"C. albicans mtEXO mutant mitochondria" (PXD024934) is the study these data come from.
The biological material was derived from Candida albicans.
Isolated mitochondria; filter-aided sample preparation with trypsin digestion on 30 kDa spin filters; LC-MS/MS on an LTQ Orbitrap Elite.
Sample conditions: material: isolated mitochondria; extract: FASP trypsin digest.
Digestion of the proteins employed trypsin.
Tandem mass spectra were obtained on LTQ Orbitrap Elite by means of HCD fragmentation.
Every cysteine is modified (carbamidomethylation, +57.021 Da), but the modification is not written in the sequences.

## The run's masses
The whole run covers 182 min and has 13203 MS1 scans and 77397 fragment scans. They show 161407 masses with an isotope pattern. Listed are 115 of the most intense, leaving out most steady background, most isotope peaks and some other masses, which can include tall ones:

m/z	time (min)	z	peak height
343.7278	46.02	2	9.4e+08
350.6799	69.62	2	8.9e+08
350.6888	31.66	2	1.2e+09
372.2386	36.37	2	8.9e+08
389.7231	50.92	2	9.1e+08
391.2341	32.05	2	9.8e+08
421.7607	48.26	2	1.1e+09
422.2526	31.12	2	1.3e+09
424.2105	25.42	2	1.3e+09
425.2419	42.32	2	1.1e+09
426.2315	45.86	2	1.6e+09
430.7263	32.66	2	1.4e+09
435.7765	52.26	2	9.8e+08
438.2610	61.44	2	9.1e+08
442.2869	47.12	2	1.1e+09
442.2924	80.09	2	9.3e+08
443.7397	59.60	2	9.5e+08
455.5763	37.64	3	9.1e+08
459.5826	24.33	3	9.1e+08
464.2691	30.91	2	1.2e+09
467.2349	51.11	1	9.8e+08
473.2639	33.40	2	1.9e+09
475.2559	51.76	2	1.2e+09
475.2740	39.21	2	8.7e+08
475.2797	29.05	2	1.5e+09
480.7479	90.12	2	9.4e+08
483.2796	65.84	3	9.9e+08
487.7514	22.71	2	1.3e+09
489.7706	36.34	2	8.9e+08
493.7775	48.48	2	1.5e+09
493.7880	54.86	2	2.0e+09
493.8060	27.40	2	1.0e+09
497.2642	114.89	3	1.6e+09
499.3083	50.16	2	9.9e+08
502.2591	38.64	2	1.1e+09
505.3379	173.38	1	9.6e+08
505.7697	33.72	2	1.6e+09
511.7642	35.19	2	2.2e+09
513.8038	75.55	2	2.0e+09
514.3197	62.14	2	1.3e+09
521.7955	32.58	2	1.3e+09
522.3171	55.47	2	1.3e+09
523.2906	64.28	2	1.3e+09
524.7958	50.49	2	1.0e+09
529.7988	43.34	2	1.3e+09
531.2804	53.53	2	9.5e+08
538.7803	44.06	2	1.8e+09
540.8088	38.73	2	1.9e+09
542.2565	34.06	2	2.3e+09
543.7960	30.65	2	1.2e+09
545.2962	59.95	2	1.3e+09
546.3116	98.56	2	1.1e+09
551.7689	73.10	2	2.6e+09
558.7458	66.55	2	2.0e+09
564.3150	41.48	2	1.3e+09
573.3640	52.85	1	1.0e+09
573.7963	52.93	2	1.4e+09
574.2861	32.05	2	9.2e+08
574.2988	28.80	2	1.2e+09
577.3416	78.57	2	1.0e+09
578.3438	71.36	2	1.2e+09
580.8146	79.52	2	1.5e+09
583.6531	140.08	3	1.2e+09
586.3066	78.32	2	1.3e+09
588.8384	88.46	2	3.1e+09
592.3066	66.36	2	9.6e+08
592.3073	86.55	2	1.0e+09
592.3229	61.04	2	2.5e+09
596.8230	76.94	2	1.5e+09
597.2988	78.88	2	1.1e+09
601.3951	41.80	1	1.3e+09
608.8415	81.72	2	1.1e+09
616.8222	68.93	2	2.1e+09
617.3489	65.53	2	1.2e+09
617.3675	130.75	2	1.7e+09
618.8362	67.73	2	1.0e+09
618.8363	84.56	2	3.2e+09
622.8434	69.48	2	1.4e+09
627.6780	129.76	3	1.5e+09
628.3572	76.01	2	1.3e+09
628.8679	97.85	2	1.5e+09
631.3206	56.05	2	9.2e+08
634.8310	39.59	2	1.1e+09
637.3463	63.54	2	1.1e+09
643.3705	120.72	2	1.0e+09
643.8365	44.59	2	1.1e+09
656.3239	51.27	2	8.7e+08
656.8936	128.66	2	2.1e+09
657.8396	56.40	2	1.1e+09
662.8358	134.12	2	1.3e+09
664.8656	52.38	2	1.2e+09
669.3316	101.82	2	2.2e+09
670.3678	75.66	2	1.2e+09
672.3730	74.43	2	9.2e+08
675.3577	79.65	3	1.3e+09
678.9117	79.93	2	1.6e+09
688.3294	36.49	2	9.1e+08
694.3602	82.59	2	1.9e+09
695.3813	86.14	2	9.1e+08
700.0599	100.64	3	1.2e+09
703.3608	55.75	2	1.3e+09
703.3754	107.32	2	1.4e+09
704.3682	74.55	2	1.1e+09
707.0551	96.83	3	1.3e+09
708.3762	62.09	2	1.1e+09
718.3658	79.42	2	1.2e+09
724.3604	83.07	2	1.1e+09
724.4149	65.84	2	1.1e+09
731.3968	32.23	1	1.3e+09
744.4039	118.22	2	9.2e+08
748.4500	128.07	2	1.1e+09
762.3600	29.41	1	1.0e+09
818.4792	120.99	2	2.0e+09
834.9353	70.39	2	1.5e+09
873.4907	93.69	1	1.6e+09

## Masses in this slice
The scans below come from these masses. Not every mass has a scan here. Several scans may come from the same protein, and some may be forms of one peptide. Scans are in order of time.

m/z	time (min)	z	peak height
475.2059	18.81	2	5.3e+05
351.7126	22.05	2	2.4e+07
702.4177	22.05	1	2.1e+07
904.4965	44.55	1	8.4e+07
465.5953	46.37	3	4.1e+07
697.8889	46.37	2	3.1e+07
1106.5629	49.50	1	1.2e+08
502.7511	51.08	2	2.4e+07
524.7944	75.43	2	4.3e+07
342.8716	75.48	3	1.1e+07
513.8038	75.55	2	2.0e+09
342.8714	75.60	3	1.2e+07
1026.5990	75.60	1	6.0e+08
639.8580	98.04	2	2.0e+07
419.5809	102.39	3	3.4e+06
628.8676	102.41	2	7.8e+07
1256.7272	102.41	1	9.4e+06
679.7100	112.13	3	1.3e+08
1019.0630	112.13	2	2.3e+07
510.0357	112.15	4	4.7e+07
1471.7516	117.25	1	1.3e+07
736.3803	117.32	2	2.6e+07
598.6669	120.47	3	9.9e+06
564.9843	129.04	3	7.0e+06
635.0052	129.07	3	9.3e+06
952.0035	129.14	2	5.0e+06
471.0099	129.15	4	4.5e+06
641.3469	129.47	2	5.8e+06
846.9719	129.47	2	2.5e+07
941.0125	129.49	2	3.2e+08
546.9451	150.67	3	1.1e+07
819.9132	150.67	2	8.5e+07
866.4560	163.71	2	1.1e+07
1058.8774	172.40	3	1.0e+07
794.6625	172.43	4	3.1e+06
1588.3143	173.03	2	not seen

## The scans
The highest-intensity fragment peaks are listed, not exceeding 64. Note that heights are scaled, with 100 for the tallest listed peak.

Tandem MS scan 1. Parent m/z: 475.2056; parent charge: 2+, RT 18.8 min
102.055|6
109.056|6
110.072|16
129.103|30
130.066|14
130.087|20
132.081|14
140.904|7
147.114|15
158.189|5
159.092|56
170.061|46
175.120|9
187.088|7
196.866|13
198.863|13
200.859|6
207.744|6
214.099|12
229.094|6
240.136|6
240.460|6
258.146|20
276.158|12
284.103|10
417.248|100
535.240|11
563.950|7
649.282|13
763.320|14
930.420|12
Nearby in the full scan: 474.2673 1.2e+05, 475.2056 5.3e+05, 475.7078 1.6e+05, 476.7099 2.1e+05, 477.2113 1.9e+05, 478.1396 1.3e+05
Peaks accounted for: y1 at 147.114, y2 at 276.158, y5 at 535.240, y6 at 649.282, y7 at 763.320, y1-H2O at 129.103, y1-NH3 at 130.087, y2-H2O at 258.146, b2-NH3 at 284.103, imm(E) at 102.055, imm(W) at 159.092
Proposed peptide: WNNGSDEK, 99%

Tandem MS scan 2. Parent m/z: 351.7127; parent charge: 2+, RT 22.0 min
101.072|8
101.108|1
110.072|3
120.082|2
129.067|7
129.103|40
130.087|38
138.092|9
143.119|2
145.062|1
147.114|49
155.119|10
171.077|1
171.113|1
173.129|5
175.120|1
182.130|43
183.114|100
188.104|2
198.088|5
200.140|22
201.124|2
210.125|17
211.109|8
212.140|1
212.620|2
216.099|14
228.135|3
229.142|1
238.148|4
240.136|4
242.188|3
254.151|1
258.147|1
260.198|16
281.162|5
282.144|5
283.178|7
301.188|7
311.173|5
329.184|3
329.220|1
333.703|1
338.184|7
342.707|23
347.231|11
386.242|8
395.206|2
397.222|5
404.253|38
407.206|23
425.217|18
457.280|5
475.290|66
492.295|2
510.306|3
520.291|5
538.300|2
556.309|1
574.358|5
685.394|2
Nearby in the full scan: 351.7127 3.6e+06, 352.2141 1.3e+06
Peaks accounted for: y1 at 147.114, y2 at 260.198, y3 at 347.231, y4 at 404.253, y5 at 475.290, y5++ at 238.148, y6 at 574.358, b2 at 228.135, b6 at 556.309, y1-H2O at 129.103, y1-NH3 at 130.087, y2-H2O at 242.188, y3-H2O at 329.220, y4-H2O at 386.242, y5-H2O at 457.280, y5-H2O++ at 229.142, b2-H2O at 210.125, b2-NH3 at 211.109, b3-H2O at 281.162, b3-NH3 at 282.144, b4-H2O at 338.184, b5-H2O at 425.217, b6-H2O at 538.300, a1 at 101.072, a2 at 200.140, prec-H2O++ at 342.707, internal AG at 129.067, internal VA-CO at 143.119, internal GS at 145.062, internal VA at 171.113, internal SL-CO at 173.129, internal SL-H2O at 183.114, internal AGS-H2O at 198.088, internal SL at 201.124, internal AGS at 216.099, internal GSL-H2O at 240.136, internal GSL at 258.147, internal AGSL at 329.184, imm(K) at 101.108
Proposed peptide: QVAGSLK, 99%

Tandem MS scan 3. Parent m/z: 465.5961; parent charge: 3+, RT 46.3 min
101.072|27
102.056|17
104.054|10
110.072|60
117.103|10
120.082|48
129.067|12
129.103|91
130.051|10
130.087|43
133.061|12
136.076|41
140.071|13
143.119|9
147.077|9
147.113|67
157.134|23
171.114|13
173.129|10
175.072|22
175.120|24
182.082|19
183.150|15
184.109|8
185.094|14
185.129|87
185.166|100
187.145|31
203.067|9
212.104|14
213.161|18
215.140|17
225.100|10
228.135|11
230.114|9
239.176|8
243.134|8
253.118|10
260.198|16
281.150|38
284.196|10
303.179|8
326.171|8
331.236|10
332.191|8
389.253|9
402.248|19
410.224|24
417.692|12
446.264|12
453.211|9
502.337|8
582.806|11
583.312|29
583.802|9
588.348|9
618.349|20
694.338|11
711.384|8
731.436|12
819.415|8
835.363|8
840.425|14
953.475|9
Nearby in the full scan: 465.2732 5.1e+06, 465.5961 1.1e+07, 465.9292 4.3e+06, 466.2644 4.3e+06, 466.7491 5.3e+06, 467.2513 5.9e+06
Peaks accounted for: y1 at 147.113, y2 at 260.198, y3 at 331.236, y4 at 446.264, y6 at 711.384, y7 at 840.425, b2 at 213.161, y1-H2O at 129.103, y1-NH3 at 130.087, y10-H2O++ at 582.806, a2 at 185.166, imm(Q) at 101.072, imm(E) at 102.056, imm(H) at 110.072
Proposed peptide: LVQTLEQHDALK, 99%

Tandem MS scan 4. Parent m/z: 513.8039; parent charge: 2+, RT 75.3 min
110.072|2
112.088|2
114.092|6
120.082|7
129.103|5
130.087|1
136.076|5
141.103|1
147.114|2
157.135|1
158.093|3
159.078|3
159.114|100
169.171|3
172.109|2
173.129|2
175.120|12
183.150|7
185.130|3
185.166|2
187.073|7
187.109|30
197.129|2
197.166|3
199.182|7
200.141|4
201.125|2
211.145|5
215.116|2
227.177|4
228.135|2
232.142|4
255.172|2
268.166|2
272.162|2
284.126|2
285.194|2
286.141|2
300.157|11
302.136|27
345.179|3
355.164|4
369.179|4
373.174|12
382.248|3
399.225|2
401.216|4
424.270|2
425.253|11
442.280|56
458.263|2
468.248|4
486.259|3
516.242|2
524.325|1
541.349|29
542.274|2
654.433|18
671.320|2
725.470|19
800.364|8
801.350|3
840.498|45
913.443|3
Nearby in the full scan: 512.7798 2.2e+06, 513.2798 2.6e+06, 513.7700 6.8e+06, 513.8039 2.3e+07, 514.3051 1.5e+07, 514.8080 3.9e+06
Peaks accounted for: y1 at 175.120, y2 at 232.142, y4 at 442.280, y5 at 541.349, y6 at 654.433, y7 at 725.470, y8 at 840.498, b2 at 187.109, b3 at 302.136, b4 at 373.174, b5 at 486.259, y1-NH3 at 158.093, y2-NH3 at 215.116, y4-H2O at 424.270, y4-NH3 at 425.253, y5-NH3 at 524.325, b3-H2O at 284.126, b4-H2O at 355.164, b5-H2O at 468.248, a2 at 159.114, a4 at 345.179, a5 at 458.263, internal AL-CO at 157.135, internal DA-CO at 159.078, internal PI-CO at 183.150, internal AL at 185.130, internal DA at 187.073, internal VP at 197.129, internal PI at 211.145, internal PIG at 268.166, internal VDA at 286.141, internal DAL at 300.157, internal VDAL at 399.225, imm(R-NH3) at 112.088
Proposed peptide: SVDALVPIGR, 99%

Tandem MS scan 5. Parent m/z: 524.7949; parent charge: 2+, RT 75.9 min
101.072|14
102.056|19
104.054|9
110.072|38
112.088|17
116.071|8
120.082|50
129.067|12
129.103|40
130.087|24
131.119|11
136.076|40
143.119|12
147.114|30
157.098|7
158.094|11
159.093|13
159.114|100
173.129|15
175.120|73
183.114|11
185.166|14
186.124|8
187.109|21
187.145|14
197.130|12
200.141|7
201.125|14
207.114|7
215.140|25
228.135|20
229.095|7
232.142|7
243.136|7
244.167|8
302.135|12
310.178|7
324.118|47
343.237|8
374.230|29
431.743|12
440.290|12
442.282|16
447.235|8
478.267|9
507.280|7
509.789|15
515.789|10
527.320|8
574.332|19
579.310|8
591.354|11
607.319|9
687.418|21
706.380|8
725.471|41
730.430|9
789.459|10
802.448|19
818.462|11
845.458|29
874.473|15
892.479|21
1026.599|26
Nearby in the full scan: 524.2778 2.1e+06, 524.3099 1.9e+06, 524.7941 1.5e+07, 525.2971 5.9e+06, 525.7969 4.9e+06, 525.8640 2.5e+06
Relative to scan 4, this peptide measures about 21.98 Da heavier. Shared peaks include scan 4's b2, y1, y2, y4 and y7. Moved by the same mass: that scan's b3 to 324.118.
Peaks accounted for: y1 at 175.120, y2 at 232.142, y4 at 442.282, y7 at 725.471, y8++ at 431.743, b2 at 187.109, b3 at 324.118, b9 at 874.473, y1-NH3 at 158.094, y8-NH3 at 845.458, a2 at 159.114, prec-H2O++ at 515.789, imm(R-NH3) at 112.088
Proposed peptide: SVDALVPIGR + a sodium ion in place of a proton (+21.982 Da) (site open), 90%

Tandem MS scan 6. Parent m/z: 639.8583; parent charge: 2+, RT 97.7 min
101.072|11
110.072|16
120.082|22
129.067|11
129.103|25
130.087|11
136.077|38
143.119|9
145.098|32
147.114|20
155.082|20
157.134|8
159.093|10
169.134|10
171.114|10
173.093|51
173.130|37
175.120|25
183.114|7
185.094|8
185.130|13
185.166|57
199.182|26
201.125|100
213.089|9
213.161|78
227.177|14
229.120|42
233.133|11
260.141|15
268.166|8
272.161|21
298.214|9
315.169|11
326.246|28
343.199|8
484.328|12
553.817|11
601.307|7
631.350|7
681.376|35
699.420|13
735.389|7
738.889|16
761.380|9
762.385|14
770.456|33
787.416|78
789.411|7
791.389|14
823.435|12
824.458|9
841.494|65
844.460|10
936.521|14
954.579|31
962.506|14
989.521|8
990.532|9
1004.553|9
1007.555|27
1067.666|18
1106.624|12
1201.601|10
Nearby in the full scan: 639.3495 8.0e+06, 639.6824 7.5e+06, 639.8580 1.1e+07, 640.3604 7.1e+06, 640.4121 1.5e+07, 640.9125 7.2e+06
Peaks accounted for: y1 at 147.114, y7 at 823.435, y8 at 936.521, y9 at 1007.555, y10 at 1106.624, y10++ at 553.817, b2 at 173.093, b3 at 272.161, b4 at 343.199, b10 at 1004.553, y1-H2O at 129.103, y1-NH3 at 130.087, y9-NH3 at 990.532, b2-H2O at 155.082, a2 at 145.098, prec-NH3++ at 631.350, internal AIL at 298.214, imm(Q) at 101.072
Proposed peptide: TAVALDAILNQK, carrying a sodium ion in place of a proton (+21.982 Da) at an undetermined site, 90%

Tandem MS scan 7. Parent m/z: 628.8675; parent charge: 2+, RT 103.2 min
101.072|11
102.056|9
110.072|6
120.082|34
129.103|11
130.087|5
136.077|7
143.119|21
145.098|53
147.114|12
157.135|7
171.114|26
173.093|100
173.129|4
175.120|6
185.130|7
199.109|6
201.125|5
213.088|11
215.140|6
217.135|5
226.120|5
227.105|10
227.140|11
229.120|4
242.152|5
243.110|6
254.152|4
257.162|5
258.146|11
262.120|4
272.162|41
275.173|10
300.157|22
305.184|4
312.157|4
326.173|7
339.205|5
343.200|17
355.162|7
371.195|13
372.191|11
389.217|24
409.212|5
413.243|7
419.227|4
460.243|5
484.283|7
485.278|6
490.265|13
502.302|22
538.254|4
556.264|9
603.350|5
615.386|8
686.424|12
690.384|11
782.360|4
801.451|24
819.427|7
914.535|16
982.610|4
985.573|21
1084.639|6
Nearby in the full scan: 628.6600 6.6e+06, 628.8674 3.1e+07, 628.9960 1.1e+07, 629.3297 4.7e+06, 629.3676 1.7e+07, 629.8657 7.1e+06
Against scan 6, this peptide measures about 21.98 Da lighter. The peaks in common include scan 6's b2, b3, b4 and y1. Moved by the same mass: scan 6's y7 to 801.451, y8 to 914.535, y9 to 985.573, y10 to 1084.639.
Peaks accounted for: y1 at 147.114, y2 at 275.173, y3 at 389.217, y4 at 502.302, y5 at 615.386, y6 at 686.424, y7 at 801.451, y8 at 914.535, y9 at 985.573, y10 at 1084.639, b2 at 173.093, b3 at 272.162, b4 at 343.200, y1-H2O at 129.103, y1-NH3 at 130.087, y2-H2O at 257.162, y2-NH3 at 258.146, y3-NH3 at 372.191, y4-NH3 at 485.278, y9-H2O++ at 484.283, b3-H2O at 254.152, a2 at 145.098, internal AL-CO at 157.135, internal AL at 185.130, internal LD-CO at 201.125, internal LD at 229.120, internal AVA at 242.152, internal NQ at 243.110, internal ALD at 300.157, internal ALDA at 371.195, internal LDAI at 413.243, imm(Q) at 101.072
Proposed peptide: TAVALDAILNQK, 99%
Likely co-fragmented peptide: VAPDLTEPEIESIANSAK, charge 3, m/z 628.66; its peaks: b2 at 171.114, y3 at 305.184, y4 at 419.227, y5 at 490.265, y6 at 603.350, y7 at 690.384, y8 at 819.427

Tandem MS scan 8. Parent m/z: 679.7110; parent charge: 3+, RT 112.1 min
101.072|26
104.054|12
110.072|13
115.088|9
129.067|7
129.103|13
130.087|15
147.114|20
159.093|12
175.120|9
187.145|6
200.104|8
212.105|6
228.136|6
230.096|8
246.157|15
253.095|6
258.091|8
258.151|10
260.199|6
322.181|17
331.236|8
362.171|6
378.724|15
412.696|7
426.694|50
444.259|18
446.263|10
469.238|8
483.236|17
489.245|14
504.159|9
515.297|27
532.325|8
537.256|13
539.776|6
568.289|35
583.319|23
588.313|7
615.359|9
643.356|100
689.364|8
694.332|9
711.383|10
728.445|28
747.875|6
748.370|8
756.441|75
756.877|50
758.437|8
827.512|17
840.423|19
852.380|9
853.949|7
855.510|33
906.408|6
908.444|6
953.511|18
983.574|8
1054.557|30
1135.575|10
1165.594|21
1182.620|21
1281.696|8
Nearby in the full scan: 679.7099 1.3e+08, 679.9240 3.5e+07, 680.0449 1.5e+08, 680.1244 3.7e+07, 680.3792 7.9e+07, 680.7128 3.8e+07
Compared with scan 3, the neutral mass is about 642.34 Da heavier. Recurring here: that scan's y1, y2, y3, y4, y6 and y7. Moved by the same mass: that scan's b2 to 855.510 (b8 here).
Peaks accounted for: y1 at 147.114, y2 at 260.199, y3 at 331.236, y4 at 446.263, y5 at 583.319, y6 at 711.383, y7 at 840.423, y8 at 953.511, y9 at 1054.557, y10 at 1182.620, y11 at 1281.696, b4 at 444.259, b5 at 515.297, b5++ at 258.151, b6 at 643.356, b6++ at 322.181, b7 at 756.441, b7++ at 378.724, b8 at 855.510, b9 at 983.574, b15++ at 853.949, y1-H2O at 129.103, y1-NH3 at 130.087, y10-NH3 at 1165.594, a6 at 615.359, a7 at 728.445, a8 at 827.512, internal AQ at 200.104, internal VQ at 228.136, internal HD at 253.095, imm(Q) at 101.072, imm(H) at 110.072
Proposed peptide: RSTVAQLVQTLEQHDALK, 99%

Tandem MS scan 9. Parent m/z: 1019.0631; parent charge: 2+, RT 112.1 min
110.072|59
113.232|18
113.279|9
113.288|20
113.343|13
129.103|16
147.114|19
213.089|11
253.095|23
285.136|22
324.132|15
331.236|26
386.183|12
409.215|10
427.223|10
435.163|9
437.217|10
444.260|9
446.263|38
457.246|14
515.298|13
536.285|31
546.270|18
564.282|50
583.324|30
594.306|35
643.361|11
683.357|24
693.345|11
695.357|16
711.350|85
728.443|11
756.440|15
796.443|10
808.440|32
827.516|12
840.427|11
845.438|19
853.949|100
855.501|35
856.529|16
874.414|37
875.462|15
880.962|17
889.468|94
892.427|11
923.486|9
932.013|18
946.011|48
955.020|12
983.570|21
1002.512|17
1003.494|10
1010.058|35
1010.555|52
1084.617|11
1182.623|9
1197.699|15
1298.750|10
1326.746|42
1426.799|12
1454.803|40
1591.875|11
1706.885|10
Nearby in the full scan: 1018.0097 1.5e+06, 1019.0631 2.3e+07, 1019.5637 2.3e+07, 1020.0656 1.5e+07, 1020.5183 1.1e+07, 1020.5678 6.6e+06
Same neutral mass as scan 8, at another charge and at about the same time. Recurring here: scan 8's b9, b15++, y1, y3, y4, y5, y7 and y10.
Peaks accounted for: y1 at 147.114, y3 at 331.236, y4 at 446.263, y5 at 583.324, y7 at 840.427, y10 at 1182.623, b4 at 444.260, b5 at 515.298, b6 at 643.361, b7 at 756.440, b9 at 983.570, b10 at 1084.617, b11 at 1197.699, b12 at 1326.746, b13 at 1454.803, b14 at 1591.875, b14++ at 796.443, b15 at 1706.885, b15++ at 853.949, b16++ at 889.468, b17++ at 946.011, y1-H2O at 129.103, y17-H2O++ at 932.013, b15-NH3++ at 845.438, b16-NH3++ at 880.962, a7 at 728.443, a12 at 1298.750, prec-H2O++ at 1010.058, prec-NH3++ at 1010.555, internal HD at 253.095, internal HDA at 324.132, internal HDAL at 437.217, imm(H) at 110.072
Proposed peptide: RSTVAQLVQTLEQHDALK, 99%

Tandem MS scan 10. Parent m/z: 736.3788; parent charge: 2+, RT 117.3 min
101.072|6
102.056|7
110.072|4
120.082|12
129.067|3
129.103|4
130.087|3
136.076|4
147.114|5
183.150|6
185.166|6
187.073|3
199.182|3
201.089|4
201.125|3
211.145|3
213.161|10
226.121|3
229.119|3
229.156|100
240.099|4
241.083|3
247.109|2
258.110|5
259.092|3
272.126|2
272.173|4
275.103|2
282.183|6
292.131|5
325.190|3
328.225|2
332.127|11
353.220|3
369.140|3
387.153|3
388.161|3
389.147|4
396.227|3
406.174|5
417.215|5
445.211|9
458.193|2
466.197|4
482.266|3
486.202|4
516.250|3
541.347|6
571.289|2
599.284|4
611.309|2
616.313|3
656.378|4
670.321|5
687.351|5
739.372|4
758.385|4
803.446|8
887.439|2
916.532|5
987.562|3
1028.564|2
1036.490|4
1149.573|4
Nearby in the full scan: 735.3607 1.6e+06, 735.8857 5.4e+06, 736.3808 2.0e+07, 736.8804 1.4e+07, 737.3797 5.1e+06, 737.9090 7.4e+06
Peaks accounted for: y2 at 229.156, y3 at 328.225, b2 at 292.131, b3 at 406.174, b5 at 616.313, b6 at 687.351, b7 at 758.385, b8 at 887.439, y2-H2O at 211.145, b2-NH3 at 275.103, b3-H2O at 388.161, b3-NH3 at 389.147, b4-NH3 at 486.202, b5-NH3 at 599.284, b6-NH3 at 670.321, a1 at 101.072, internal AE at 201.089, internal EQ-H2O at 240.099, internal EE-H2O at 241.083, internal EQ at 258.110, internal EE at 259.092, internal AAE at 272.126, internal PLA at 282.183, internal NPL at 325.190, internal PLAA at 353.220, internal EEQ-H2O at 369.140, internal EEQ at 387.153, internal NPLA at 396.227, internal AEEQ at 458.193, internal PLAAE at 482.266, internal PLAAEE at 611.309, imm(E) at 102.056, imm(Y) at 136.076
Proposed peptide: QYNPLAAEEQVPL, 99%

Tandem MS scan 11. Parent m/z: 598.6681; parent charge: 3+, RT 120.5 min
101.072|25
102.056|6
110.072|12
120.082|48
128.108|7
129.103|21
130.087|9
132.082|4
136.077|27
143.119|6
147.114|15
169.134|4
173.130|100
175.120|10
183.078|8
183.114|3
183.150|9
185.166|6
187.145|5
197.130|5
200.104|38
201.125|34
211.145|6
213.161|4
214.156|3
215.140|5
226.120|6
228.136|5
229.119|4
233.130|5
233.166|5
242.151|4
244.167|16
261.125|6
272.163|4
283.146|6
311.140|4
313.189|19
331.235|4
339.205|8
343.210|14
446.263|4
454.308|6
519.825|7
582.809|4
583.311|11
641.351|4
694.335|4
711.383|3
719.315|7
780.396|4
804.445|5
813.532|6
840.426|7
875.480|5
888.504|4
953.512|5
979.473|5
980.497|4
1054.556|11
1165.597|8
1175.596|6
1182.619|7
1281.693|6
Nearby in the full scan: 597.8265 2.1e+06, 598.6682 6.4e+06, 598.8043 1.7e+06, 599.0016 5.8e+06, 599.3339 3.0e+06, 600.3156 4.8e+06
Compared with scan 8, the neutral mass is about 243.13 Da lighter. Recurring here: scan 8's y3, y4, y6, y7, y8, y9, y10 and y11. Moved by the same mass: that scan's b4 to 201.125 (b2 here), b5 to 272.163 (b3 here).
Peaks accounted for: y1 at 147.114, y3 at 331.235, y4 at 446.263, y6 at 711.383, y7 at 840.426, y8 at 953.512, y9 at 1054.556, y10 at 1182.619, y11 at 1281.693, y11++ at 641.351, b2 at 201.125, b3 at 272.163, y1-H2O at 129.103, y1-NH3 at 130.087, y10-NH3 at 1165.597, y10-H2O++ at 582.809, b2-H2O at 183.114, a2 at 173.130, a3 at 244.167, internal LV-CO at 185.166, internal TL-CO at 187.145, internal TL-H2O at 197.130, internal AQ at 200.104, internal LV at 213.161, internal QL-CO at 214.156, internal TL at 215.140, internal VQ at 228.136, internal QL at 242.151, internal AQL at 313.189, imm(Q) at 101.072, imm(E) at 102.056, imm(H) at 110.072
Proposed peptide: TVAQLVQTLEQHDALK, 99%

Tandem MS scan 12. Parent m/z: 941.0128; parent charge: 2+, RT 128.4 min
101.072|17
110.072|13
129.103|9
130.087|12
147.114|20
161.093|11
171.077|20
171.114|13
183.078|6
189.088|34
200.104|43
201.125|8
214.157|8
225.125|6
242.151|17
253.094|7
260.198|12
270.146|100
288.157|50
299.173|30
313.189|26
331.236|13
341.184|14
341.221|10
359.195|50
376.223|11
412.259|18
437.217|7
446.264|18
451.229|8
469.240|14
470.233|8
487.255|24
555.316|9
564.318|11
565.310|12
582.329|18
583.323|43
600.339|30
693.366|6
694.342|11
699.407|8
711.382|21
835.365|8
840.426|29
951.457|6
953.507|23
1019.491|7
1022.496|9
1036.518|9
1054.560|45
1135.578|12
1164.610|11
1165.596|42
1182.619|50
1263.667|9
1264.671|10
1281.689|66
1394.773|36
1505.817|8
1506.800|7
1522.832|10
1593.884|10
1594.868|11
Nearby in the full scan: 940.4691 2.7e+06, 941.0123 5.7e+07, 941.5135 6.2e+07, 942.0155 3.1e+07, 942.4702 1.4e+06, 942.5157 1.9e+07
Against scan 11, the neutral mass is about 87.03 Da heavier. The peaks in common include that scan's y3, y4, y6, y7, y8, y9, y10 and y11. Shifted by that mass: that scan's b2 to 288.157 (b3 here), b3 to 359.195 (b4 here).
Peaks accounted for: y1 at 147.114, y2 at 260.198, y3 at 331.236, y4 at 446.264, y5 at 583.323, y6 at 711.382, y7 at 840.426, y8 at 953.507, y9 at 1054.560, y10 at 1182.619, y11 at 1281.689, y12 at 1394.773, y13 at 1522.832, b2 at 189.088, b3 at 288.157, b4 at 359.195, b5 at 487.255, b6 at 600.339, b7 at 699.407, y1-H2O at 129.103, y1-NH3 at 130.087, y5-H2O at 565.310, y6-H2O at 693.366, y10-H2O at 1164.610, y10-NH3 at 1165.596, y11-H2O at 1263.667, y11-NH3 at 1264.671, y13-NH3 at 1505.817, b2-H2O at 171.077, b3-H2O at 270.146, b4-H2O at 341.184, b5-H2O at 469.240, b6-H2O at 582.329, a2 at 161.093, internal VA at 171.114, internal AQ at 200.104, internal TV at 201.125, internal QL-CO at 214.157, internal QL at 242.151, internal HD at 253.094, internal VAQ at 299.173, internal AQL at 313.189, internal QLV at 341.221, internal VAQL at 412.259, internal HDAL at 437.217, imm(Q) at 101.072, imm(H) at 110.072
Proposed peptide: STVAQLVQTLEQHDALK, 99%

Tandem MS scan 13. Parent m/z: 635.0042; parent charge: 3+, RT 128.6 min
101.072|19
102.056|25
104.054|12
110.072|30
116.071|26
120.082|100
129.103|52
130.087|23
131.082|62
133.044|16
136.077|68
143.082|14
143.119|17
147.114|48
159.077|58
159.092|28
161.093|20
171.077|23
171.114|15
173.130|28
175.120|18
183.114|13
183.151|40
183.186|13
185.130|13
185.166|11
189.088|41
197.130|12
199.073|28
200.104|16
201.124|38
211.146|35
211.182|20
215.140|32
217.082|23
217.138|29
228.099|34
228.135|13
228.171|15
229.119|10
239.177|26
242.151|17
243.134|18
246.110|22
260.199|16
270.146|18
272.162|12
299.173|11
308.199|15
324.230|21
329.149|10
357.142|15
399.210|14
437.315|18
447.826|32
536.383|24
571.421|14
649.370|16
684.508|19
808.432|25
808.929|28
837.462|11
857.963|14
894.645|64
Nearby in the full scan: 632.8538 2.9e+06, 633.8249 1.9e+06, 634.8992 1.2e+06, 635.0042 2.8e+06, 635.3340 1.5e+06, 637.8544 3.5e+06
Peaks accounted for: y1 at 147.114, y2 at 260.199, y14++ at 808.432, y15++ at 857.963, b2 at 189.088, y1-H2O at 129.103, y1-NH3 at 130.087, b2-H2O at 171.077, b3-H2O at 270.146, a2 at 161.093, imm(Q) at 101.072, imm(H) at 110.072, y14++ isotope at 808.929
Proposed peptide: STVAQLVQTLEQHDALK and a sodium ion in place of a proton (+21.982 Da), position not fixed by the fragments, 40%; else another sequence or form, 60%

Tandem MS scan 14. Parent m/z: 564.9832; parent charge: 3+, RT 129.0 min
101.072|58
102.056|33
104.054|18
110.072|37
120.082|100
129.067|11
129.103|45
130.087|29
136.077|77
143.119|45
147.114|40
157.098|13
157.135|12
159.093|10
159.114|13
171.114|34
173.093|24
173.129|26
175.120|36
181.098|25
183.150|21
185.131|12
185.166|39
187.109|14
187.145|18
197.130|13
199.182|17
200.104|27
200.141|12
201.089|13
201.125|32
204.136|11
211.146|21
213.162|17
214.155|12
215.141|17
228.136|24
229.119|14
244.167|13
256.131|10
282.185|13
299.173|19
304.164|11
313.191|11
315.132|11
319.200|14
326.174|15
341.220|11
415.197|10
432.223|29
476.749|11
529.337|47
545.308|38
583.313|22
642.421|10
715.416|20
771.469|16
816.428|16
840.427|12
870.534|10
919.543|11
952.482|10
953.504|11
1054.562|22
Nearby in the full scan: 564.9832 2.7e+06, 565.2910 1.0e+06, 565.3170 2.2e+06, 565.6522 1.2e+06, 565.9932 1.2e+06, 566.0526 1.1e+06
Relative to scan 11, the neutral mass is about 101.05 Da lighter. Recurring here: scan 11's y1, y7, y8 and y9. Moved by the same mass: scan 11's b3 to 171.114 (b2 here).
Peaks accounted for: y1 at 147.114, y7 at 840.427, y8 at 953.504, y9 at 1054.562, b2 at 171.114, b3 at 299.173, y1-H2O at 129.103, y1-NH3 at 130.087, a2 at 143.119, imm(Q) at 101.072, imm(E) at 102.056, imm(H) at 110.072
Proposed peptide: VAQLVQTLEQHDALK, 95%

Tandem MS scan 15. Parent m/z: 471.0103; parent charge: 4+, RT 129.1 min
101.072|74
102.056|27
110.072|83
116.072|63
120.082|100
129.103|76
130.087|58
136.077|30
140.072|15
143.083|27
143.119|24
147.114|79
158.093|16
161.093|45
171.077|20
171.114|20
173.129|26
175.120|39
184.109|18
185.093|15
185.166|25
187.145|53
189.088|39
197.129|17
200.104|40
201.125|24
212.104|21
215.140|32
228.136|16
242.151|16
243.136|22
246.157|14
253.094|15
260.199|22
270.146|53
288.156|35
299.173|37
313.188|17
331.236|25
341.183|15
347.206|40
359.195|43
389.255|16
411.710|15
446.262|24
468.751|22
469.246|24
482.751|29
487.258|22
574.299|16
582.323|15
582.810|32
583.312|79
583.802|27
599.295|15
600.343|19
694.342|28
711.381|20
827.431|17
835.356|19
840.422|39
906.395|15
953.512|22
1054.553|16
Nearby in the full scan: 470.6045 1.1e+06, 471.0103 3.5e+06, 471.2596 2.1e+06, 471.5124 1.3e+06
Same neutral mass as scan 12, at another charge. Recurring here: scan 12's y1, y2, y3, y4, y6, y7, y8 and y9.
Peaks accounted for: y1 at 147.114, y2 at 260.199, y3 at 331.236, y4 at 446.262, y6 at 711.381, y7 at 840.422, y8 at 953.512, y9 at 1054.553, b2 at 189.088, b3 at 288.156, b4 at 359.195, b5 at 487.258, b6 at 600.343, y1-H2O at 129.103, y1-NH3 at 130.087, y7-H2O++ at 411.710, y8-NH3++ at 468.751, y10-H2O++ at 582.810, b2-H2O at 171.077, b3-H2O at 270.146, b4-H2O at 341.183, b5-H2O at 469.246, b6-H2O at 582.323, a2 at 161.093, internal VA-CO at 143.119, internal VA at 171.114, internal TV-CO at 173.129, internal TL-CO at 187.145, internal TL-H2O at 197.129, internal AQ at 200.104, internal TV at 201.125, internal TL at 215.140, internal VQ at 228.136, internal QL at 242.151, internal LE at 243.136, internal HD at 253.094, internal VAQ at 299.173, internal AQL at 313.188, imm(Q) at 101.072, imm(E) at 102.056, imm(H) at 110.072
Proposed peptide: STVAQLVQTLEQHDALK, 99%

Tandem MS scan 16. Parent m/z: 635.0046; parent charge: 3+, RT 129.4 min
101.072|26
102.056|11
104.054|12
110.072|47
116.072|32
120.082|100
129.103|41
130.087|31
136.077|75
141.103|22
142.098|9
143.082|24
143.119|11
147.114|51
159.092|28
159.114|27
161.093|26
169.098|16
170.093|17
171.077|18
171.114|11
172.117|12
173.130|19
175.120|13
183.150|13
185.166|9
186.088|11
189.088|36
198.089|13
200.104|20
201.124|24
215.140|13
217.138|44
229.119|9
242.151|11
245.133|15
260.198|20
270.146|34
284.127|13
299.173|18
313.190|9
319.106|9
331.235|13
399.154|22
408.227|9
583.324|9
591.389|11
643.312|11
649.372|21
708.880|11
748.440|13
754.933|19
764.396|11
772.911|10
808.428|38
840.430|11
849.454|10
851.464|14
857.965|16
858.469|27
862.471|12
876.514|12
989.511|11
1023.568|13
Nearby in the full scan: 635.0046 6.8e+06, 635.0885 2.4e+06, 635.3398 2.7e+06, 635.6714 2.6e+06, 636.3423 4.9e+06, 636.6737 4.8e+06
Relative to scan 15, the neutral mass is about 21.98 Da heavier. The peaks in common include scan 15's b2, y1, y2 and y3.
Peaks accounted for: y1 at 147.114, y2 at 260.198, y3 at 331.235, y5 at 583.324, y12++ at 708.880, y13++ at 772.911, y14++ at 808.428, y15++ at 857.965, b2 at 189.088, y1-H2O at 129.103, y1-NH3 at 130.087, y13-NH3++ at 764.396, y15-NH3++ at 849.454, b2-H2O at 171.077, b3-H2O at 270.146, a2 at 161.093, internal VAQ at 299.173, internal AQL at 313.190, imm(Q) at 101.072, imm(H) at 110.072, y15++ isotope at 858.469
Proposed peptide: STVAQLVQTLEQHDALK, carrying a sodium ion in place of a proton (+21.982 Da) at an undetermined site, 90%

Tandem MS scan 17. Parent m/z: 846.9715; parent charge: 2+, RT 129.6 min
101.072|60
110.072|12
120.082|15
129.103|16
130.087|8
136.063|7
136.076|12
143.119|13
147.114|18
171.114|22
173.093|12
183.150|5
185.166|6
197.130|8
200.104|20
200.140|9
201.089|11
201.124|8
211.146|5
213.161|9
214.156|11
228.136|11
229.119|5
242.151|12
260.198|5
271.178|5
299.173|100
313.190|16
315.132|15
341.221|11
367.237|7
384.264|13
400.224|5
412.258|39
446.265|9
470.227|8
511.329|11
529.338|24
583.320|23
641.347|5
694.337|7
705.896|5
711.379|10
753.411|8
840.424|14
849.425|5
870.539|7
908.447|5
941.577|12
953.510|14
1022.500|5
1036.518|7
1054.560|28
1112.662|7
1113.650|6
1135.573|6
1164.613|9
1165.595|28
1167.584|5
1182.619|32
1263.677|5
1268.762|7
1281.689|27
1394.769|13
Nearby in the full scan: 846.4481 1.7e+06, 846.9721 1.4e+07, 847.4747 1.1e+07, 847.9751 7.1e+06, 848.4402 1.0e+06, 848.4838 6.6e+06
Same neutral mass as scan 14, in a different charge state. Recurring here: scan 14's b2, b3, y1, y7, y8 and y9.
Peaks accounted for: y1 at 147.114, y2 at 260.198, y4 at 446.265, y5 at 583.320, y6 at 711.379, y7 at 840.424, y8 at 953.510, y9 at 1054.560, y10 at 1182.619, y11 at 1281.689, y11++ at 641.347, y12 at 1394.769, b2 at 171.114, b3 at 299.173, b4 at 412.258, b5 at 511.329, y1-H2O at 129.103, y1-NH3 at 130.087, y10-H2O at 1164.613, y10-NH3 at 1165.595, y11-H2O at 1263.677, y13-NH3++ at 753.411, a2 at 143.119, a3 at 271.178, a4 at 384.264, internal LV-CO at 185.166, internal AQ at 200.104, internal VQ-CO at 200.140, internal LV at 213.161, internal QL-CO at 214.156, internal VQ at 228.136, internal QL at 242.151, internal AQL at 313.190, internal QLV at 341.221, imm(Q) at 101.072, imm(H) at 110.072
Proposed peptide: VAQLVQTLEQHDALK, 99%

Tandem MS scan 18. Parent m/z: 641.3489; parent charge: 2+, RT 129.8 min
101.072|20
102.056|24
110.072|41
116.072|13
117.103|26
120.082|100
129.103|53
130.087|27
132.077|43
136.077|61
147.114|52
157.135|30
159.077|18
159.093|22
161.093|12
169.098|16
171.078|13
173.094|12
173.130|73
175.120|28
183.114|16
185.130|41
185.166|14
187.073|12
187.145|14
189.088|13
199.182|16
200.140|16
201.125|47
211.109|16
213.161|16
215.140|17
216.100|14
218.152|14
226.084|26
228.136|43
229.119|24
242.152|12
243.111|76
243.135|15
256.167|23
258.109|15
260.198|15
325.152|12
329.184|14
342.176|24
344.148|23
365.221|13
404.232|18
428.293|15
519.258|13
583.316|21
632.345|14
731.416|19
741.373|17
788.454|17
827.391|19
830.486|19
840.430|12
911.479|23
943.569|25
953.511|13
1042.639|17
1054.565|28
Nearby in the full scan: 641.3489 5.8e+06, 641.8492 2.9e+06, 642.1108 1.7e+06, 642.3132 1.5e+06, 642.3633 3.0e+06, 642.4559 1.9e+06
Compared with scan 3, the neutral mass is about 113.08 Da lighter. Shared peaks include scan 3's y1, y2 and y7.
Peaks accounted for: y1 at 147.114, y2 at 260.198, y7 at 840.430, y8 at 953.511, y9 at 1054.565, b2 at 228.136, b3 at 329.184, y1-H2O at 129.103, y1-NH3 at 130.087, b2-NH3 at 211.109, a2 at 200.140, prec-H2O++ at 632.345, imm(Q) at 101.072, imm(E) at 102.056, imm(H) at 110.072
Proposed peptide: VQTLEQHDALK, 99%

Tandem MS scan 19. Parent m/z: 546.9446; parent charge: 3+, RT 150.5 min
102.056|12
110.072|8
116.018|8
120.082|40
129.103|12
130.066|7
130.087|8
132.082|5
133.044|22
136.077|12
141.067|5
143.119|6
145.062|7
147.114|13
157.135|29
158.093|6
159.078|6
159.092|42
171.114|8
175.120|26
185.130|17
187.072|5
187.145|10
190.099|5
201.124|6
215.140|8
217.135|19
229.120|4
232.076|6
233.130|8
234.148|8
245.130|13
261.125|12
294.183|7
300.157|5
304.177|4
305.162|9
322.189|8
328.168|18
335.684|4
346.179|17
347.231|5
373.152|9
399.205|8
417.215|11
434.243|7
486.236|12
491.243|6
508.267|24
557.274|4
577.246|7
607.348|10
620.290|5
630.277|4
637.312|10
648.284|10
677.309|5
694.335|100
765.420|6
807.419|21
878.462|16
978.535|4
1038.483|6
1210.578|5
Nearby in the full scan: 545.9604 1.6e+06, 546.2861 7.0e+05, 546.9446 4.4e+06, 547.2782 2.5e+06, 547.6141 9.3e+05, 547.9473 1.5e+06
Peaks accounted for: y1 at 175.120, y2 at 322.189, y3 at 508.267, y4 at 637.312, y5 at 694.335, y6 at 807.419, y7 at 878.462, y8 at 1038.483, y10 at 1210.578, b2 at 185.130, y1-NH3 at 158.093, y2-H2O at 304.177, y2-NH3 at 305.162, y3-NH3 at 491.243, y4-NH3 at 620.290, y5-NH3 at 677.309, a2 at 157.135, internal IG-CO at 143.119, internal GE-CO at 159.078, internal IG at 171.114, internal GE at 187.072, internal PF-CO at 217.135, internal AC at 232.076, internal PF at 245.130, internal IGE at 300.157, internal PFT-H2O at 328.168, internal PFT at 346.179, internal GEW at 373.152, internal APFT at 417.215, internal IGEW at 486.236, internal PFTAC at 577.246, internal PFTACA at 648.284, imm(E) at 102.056, imm(F) at 120.082, imm(C(cam)) at 133.044, imm(W) at 159.092
Proposed peptide: IAPFTACAIGEWFR, 99%

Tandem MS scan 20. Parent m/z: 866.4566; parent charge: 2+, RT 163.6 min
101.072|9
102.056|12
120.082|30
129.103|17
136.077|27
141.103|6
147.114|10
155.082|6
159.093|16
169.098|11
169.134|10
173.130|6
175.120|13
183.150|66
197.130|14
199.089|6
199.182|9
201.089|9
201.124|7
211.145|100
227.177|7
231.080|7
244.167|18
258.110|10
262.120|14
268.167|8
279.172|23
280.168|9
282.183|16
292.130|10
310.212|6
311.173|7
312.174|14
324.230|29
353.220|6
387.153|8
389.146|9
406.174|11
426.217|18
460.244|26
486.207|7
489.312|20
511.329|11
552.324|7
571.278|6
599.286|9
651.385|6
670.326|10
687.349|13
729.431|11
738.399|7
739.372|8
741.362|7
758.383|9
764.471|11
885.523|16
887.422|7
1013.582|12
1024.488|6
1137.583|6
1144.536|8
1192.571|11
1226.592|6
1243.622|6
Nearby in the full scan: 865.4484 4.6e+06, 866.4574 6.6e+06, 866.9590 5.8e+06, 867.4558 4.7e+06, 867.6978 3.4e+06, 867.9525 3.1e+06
Against scan 10, this peptide measures about 260.16 Da heavier. Shared peaks include that scan's b2, b3, b6, b7 and b8. Shifted by that mass: scan 10's y2 to 489.312 (y4 here).
Peaks accounted for: y2 at 279.172, y4 at 489.312, b2 at 292.130, b3 at 406.174, b6 at 687.349, b7 at 758.383, b8 at 887.422, b10 at 1144.536, b3-NH3 at 389.146, b4-NH3 at 486.207, b5-NH3 at 599.286, b6-NH3 at 670.326, b7-NH3 at 741.362, b11-NH3 at 1226.592, a1 at 101.072, internal PLA at 282.183, internal VPL at 310.212, internal PLI at 324.230, internal PLAA at 353.220, internal EEQ at 387.153, imm(E) at 102.056, imm(F) at 120.082, imm(Y) at 136.077
Proposed peptide: QYNPLAAEEQVPLIF, 99%

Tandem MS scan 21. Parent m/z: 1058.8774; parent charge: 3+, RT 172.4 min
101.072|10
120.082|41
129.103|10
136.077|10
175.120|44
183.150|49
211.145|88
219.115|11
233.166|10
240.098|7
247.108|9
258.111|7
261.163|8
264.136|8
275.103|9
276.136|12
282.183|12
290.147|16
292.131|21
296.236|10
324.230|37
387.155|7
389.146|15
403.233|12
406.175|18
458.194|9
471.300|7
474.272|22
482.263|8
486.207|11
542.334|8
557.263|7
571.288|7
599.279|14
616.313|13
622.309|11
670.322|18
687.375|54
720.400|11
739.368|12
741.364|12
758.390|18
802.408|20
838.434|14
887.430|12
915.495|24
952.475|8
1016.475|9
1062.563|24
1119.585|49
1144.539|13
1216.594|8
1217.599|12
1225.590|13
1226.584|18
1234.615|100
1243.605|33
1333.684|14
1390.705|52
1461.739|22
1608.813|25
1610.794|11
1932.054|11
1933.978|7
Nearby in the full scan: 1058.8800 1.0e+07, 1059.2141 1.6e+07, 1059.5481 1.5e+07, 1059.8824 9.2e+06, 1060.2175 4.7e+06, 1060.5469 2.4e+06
Against scan 20, this peptide measures about 1442.71 Da heavier. The peaks in common include scan 20's b2, b3, b7, b8 and b10.
Peaks accounted for: y1 at 175.120, y2 at 290.147, y3 at 403.233, y4 at 474.272, y7 at 802.408, y8 at 915.495, y9 at 1062.563, y10 at 1119.585, y11 at 1234.615, y12 at 1333.684, y13 at 1390.705, y14 at 1461.739, y15 at 1608.813, b2 at 292.131, b3 at 406.175, b5 at 616.313, b7 at 758.390, b8 at 887.430, b9 at 1016.475, b10 at 1144.539, b11 at 1243.605, y11-H2O at 1216.594, b2-NH3 at 275.103, b3-NH3 at 389.146, b4-NH3 at 486.207, b6-NH3 at 670.322, b7-NH3 at 741.364, b11-H2O at 1225.590, b11-NH3 at 1226.584, a1 at 101.072, a2 at 264.136, internal PL-CO at 183.150, internal PL at 211.145, internal FA at 219.115, internal IF-CO at 233.166, internal EQ-H2O at 240.098, internal EQ at 258.111, internal IF at 261.163, internal FAG at 276.136, internal PLA at 282.183, internal PLI at 324.230, internal EEQ at 387.155, internal AEEQ at 458.194, internal PLIF at 471.300, internal PLAAE at 482.263, internal PLIFA at 542.334, imm(F) at 120.082, imm(Y) at 136.077, y11-H2O isotope at 1217.599
Proposed peptide: QYNPLAAEEQVPLIFAGVN[+0.9840]GFLDNVALDR, 99%

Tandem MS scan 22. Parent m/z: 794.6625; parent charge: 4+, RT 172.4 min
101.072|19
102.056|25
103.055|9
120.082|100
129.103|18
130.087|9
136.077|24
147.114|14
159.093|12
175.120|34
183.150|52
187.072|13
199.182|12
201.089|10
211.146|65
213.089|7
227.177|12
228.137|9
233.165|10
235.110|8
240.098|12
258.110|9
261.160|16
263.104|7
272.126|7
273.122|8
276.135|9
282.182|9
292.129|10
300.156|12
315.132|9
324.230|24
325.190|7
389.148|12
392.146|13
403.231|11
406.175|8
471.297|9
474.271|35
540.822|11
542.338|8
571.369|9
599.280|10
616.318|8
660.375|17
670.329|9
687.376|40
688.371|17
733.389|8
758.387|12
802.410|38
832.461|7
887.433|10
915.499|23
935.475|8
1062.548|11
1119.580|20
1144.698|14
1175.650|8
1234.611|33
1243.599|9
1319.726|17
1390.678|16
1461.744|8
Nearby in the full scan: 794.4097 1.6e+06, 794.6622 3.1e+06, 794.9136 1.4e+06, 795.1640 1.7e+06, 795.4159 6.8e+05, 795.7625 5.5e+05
Peaks accounted for: y1 at 175.120, y3 at 403.231, y4 at 474.271, y6 at 687.376, y7 at 802.410, y8 at 915.499, y9 at 1062.548, y10 at 1119.580, y11 at 1234.611, y14 at 1461.744, b2 at 292.129, b3 at 406.175, b5 at 616.318, b7 at 758.387, b8 at 887.433, b11 at 1243.599, y2-NH3 at 273.122, b3-NH3 at 389.148, b5-NH3 at 599.280, b6-NH3 at 670.329, a1 at 101.072, internal PL-CO at 183.150, internal LI-CO at 199.182, internal AE at 201.089, internal PL at 211.146, internal LI at 227.177, internal QV at 228.137, internal IF-CO at 233.165, internal EQ-H2O at 240.098, internal EQ at 258.110, internal IF at 261.160, internal AAE at 272.126, internal FAG at 276.135, internal PLA at 282.182, internal ALD at 300.156, internal PLI at 324.230, internal NPL at 325.190, internal PLIF at 471.297, internal PLIFA at 542.338, imm(E) at 102.056, imm(F) at 120.082, imm(Y) at 136.077
Proposed peptide: QYNPLAAEEQVPLIFAGVN[+0.9840]GFLDNVALDR as its M+1 isotope, 90%

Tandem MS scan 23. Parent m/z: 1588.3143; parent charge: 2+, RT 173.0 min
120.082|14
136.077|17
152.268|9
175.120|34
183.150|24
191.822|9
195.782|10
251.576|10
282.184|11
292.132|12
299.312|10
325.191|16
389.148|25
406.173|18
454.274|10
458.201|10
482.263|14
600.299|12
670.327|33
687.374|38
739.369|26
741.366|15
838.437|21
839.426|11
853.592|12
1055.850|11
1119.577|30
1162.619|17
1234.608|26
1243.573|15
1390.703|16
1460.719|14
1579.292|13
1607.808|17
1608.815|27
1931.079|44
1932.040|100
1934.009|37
Peaks accounted for: y1 at 175.120, y6 at 687.374, y10 at 1119.577, y11 at 1234.608, y13 at 1390.703, y15 at 1608.815, y18 at 1932.040, b2 at 292.132, b3 at 406.173, b11 at 1243.573, b3-NH3 at 389.148, b6-NH3 at 670.327, b7-NH3 at 741.366, prec-NH3++ at 1579.292, internal PLA at 282.184, internal PLAAE at 482.263, imm(F) at 120.082, imm(Y) at 136.077
Proposed peptide: QYNPLAAEEQVPLIFAGVN[+0.9840]GFLDNVALDR as its M+1 isotope, 90%

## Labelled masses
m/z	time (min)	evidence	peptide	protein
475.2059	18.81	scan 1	WNNGSDEK	ATP1
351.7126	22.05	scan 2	QVAGSLK	ATP1
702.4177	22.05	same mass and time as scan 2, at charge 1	QVAGSLK	ATP1
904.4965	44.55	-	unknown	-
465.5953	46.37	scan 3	LVQTLEQHDALK	ATP1
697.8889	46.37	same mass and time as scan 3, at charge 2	LVQTLEQHDALK	ATP1
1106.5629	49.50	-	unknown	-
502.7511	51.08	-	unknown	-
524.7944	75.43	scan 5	SVDALVPIGR and a sodium ion in place of a proton (+21.982 Da), position not fixed by the fragments	ATP1
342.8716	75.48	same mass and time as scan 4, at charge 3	SVDALVPIGR	ATP1
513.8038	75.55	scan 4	SVDALVPIGR	ATP1
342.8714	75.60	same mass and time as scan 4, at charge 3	SVDALVPIGR	ATP1
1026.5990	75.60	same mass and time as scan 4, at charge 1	SVDALVPIGR	ATP1
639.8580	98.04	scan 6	TAVALDAILNQK and a sodium ion in place of a proton (+21.982 Da), position not fixed by the fragments	ATP1
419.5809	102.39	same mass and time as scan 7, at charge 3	TAVALDAILNQK	ATP1
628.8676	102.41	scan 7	TAVALDAILNQK	ATP1
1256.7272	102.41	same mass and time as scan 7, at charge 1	TAVALDAILNQK	ATP1
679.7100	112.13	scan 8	RSTVAQLVQTLEQHDALK	ATP1
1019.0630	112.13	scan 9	RSTVAQLVQTLEQHDALK	ATP1
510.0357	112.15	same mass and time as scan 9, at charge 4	RSTVAQLVQTLEQHDALK	ATP1
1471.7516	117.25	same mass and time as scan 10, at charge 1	QYNPLAAEEQVPL	ATP1
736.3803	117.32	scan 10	QYNPLAAEEQVPL	ATP1
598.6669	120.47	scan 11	TVAQLVQTLEQHDALK	ATP1
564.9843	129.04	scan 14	VAQLVQTLEQHDALK	ATP1
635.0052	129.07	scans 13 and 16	STVAQLVQTLEQHDALK with a sodium ion in place of a proton (+21.982 Da); the site is not settled	ATP1
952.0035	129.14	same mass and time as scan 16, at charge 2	STVAQLVQTLEQHDALK, carrying a sodium ion in place of a proton (+21.982 Da) at an undetermined site	ATP1
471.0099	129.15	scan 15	STVAQLVQTLEQHDALK	ATP1
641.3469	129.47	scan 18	VQTLEQHDALK	ATP1
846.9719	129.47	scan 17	VAQLVQTLEQHDALK	ATP1
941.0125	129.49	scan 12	STVAQLVQTLEQHDALK	ATP1
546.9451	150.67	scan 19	IAPFTACAIGEWFR	ATP1
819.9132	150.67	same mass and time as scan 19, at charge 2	IAPFTACAIGEWFR	ATP1
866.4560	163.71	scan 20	QYNPLAAEEQVPLIF	ATP1
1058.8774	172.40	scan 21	QYNPLAAEEQVPLIFAGVN[+0.9840]GFLDNVALDR	ATP1
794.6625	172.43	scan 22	QYNPLAAEEQVPLIFAGVN[+0.9840]GFLDNVALDR as its M+1 isotope	ATP1
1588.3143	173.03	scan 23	QYNPLAAEEQVPLIFAGVN[+0.9840]GFLDNVALDR as its M+1 isotope	ATP1

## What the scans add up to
- Scans 1, 2, 3, 4, 5, 6, 7, 8, 9, 10, 11, 12, 14, 15, 16, 17, 18, 19, 20, 21, 22 and 23: 14 peptides of ATP synthase subunit alpha (ATP1, A0A1D8PDC4). These scans cover residues 190-199, 214-225, 227-234, 248-265, 283-296, 423-429 and 470-498 of its 546 residues. Scan 13 may belong here too.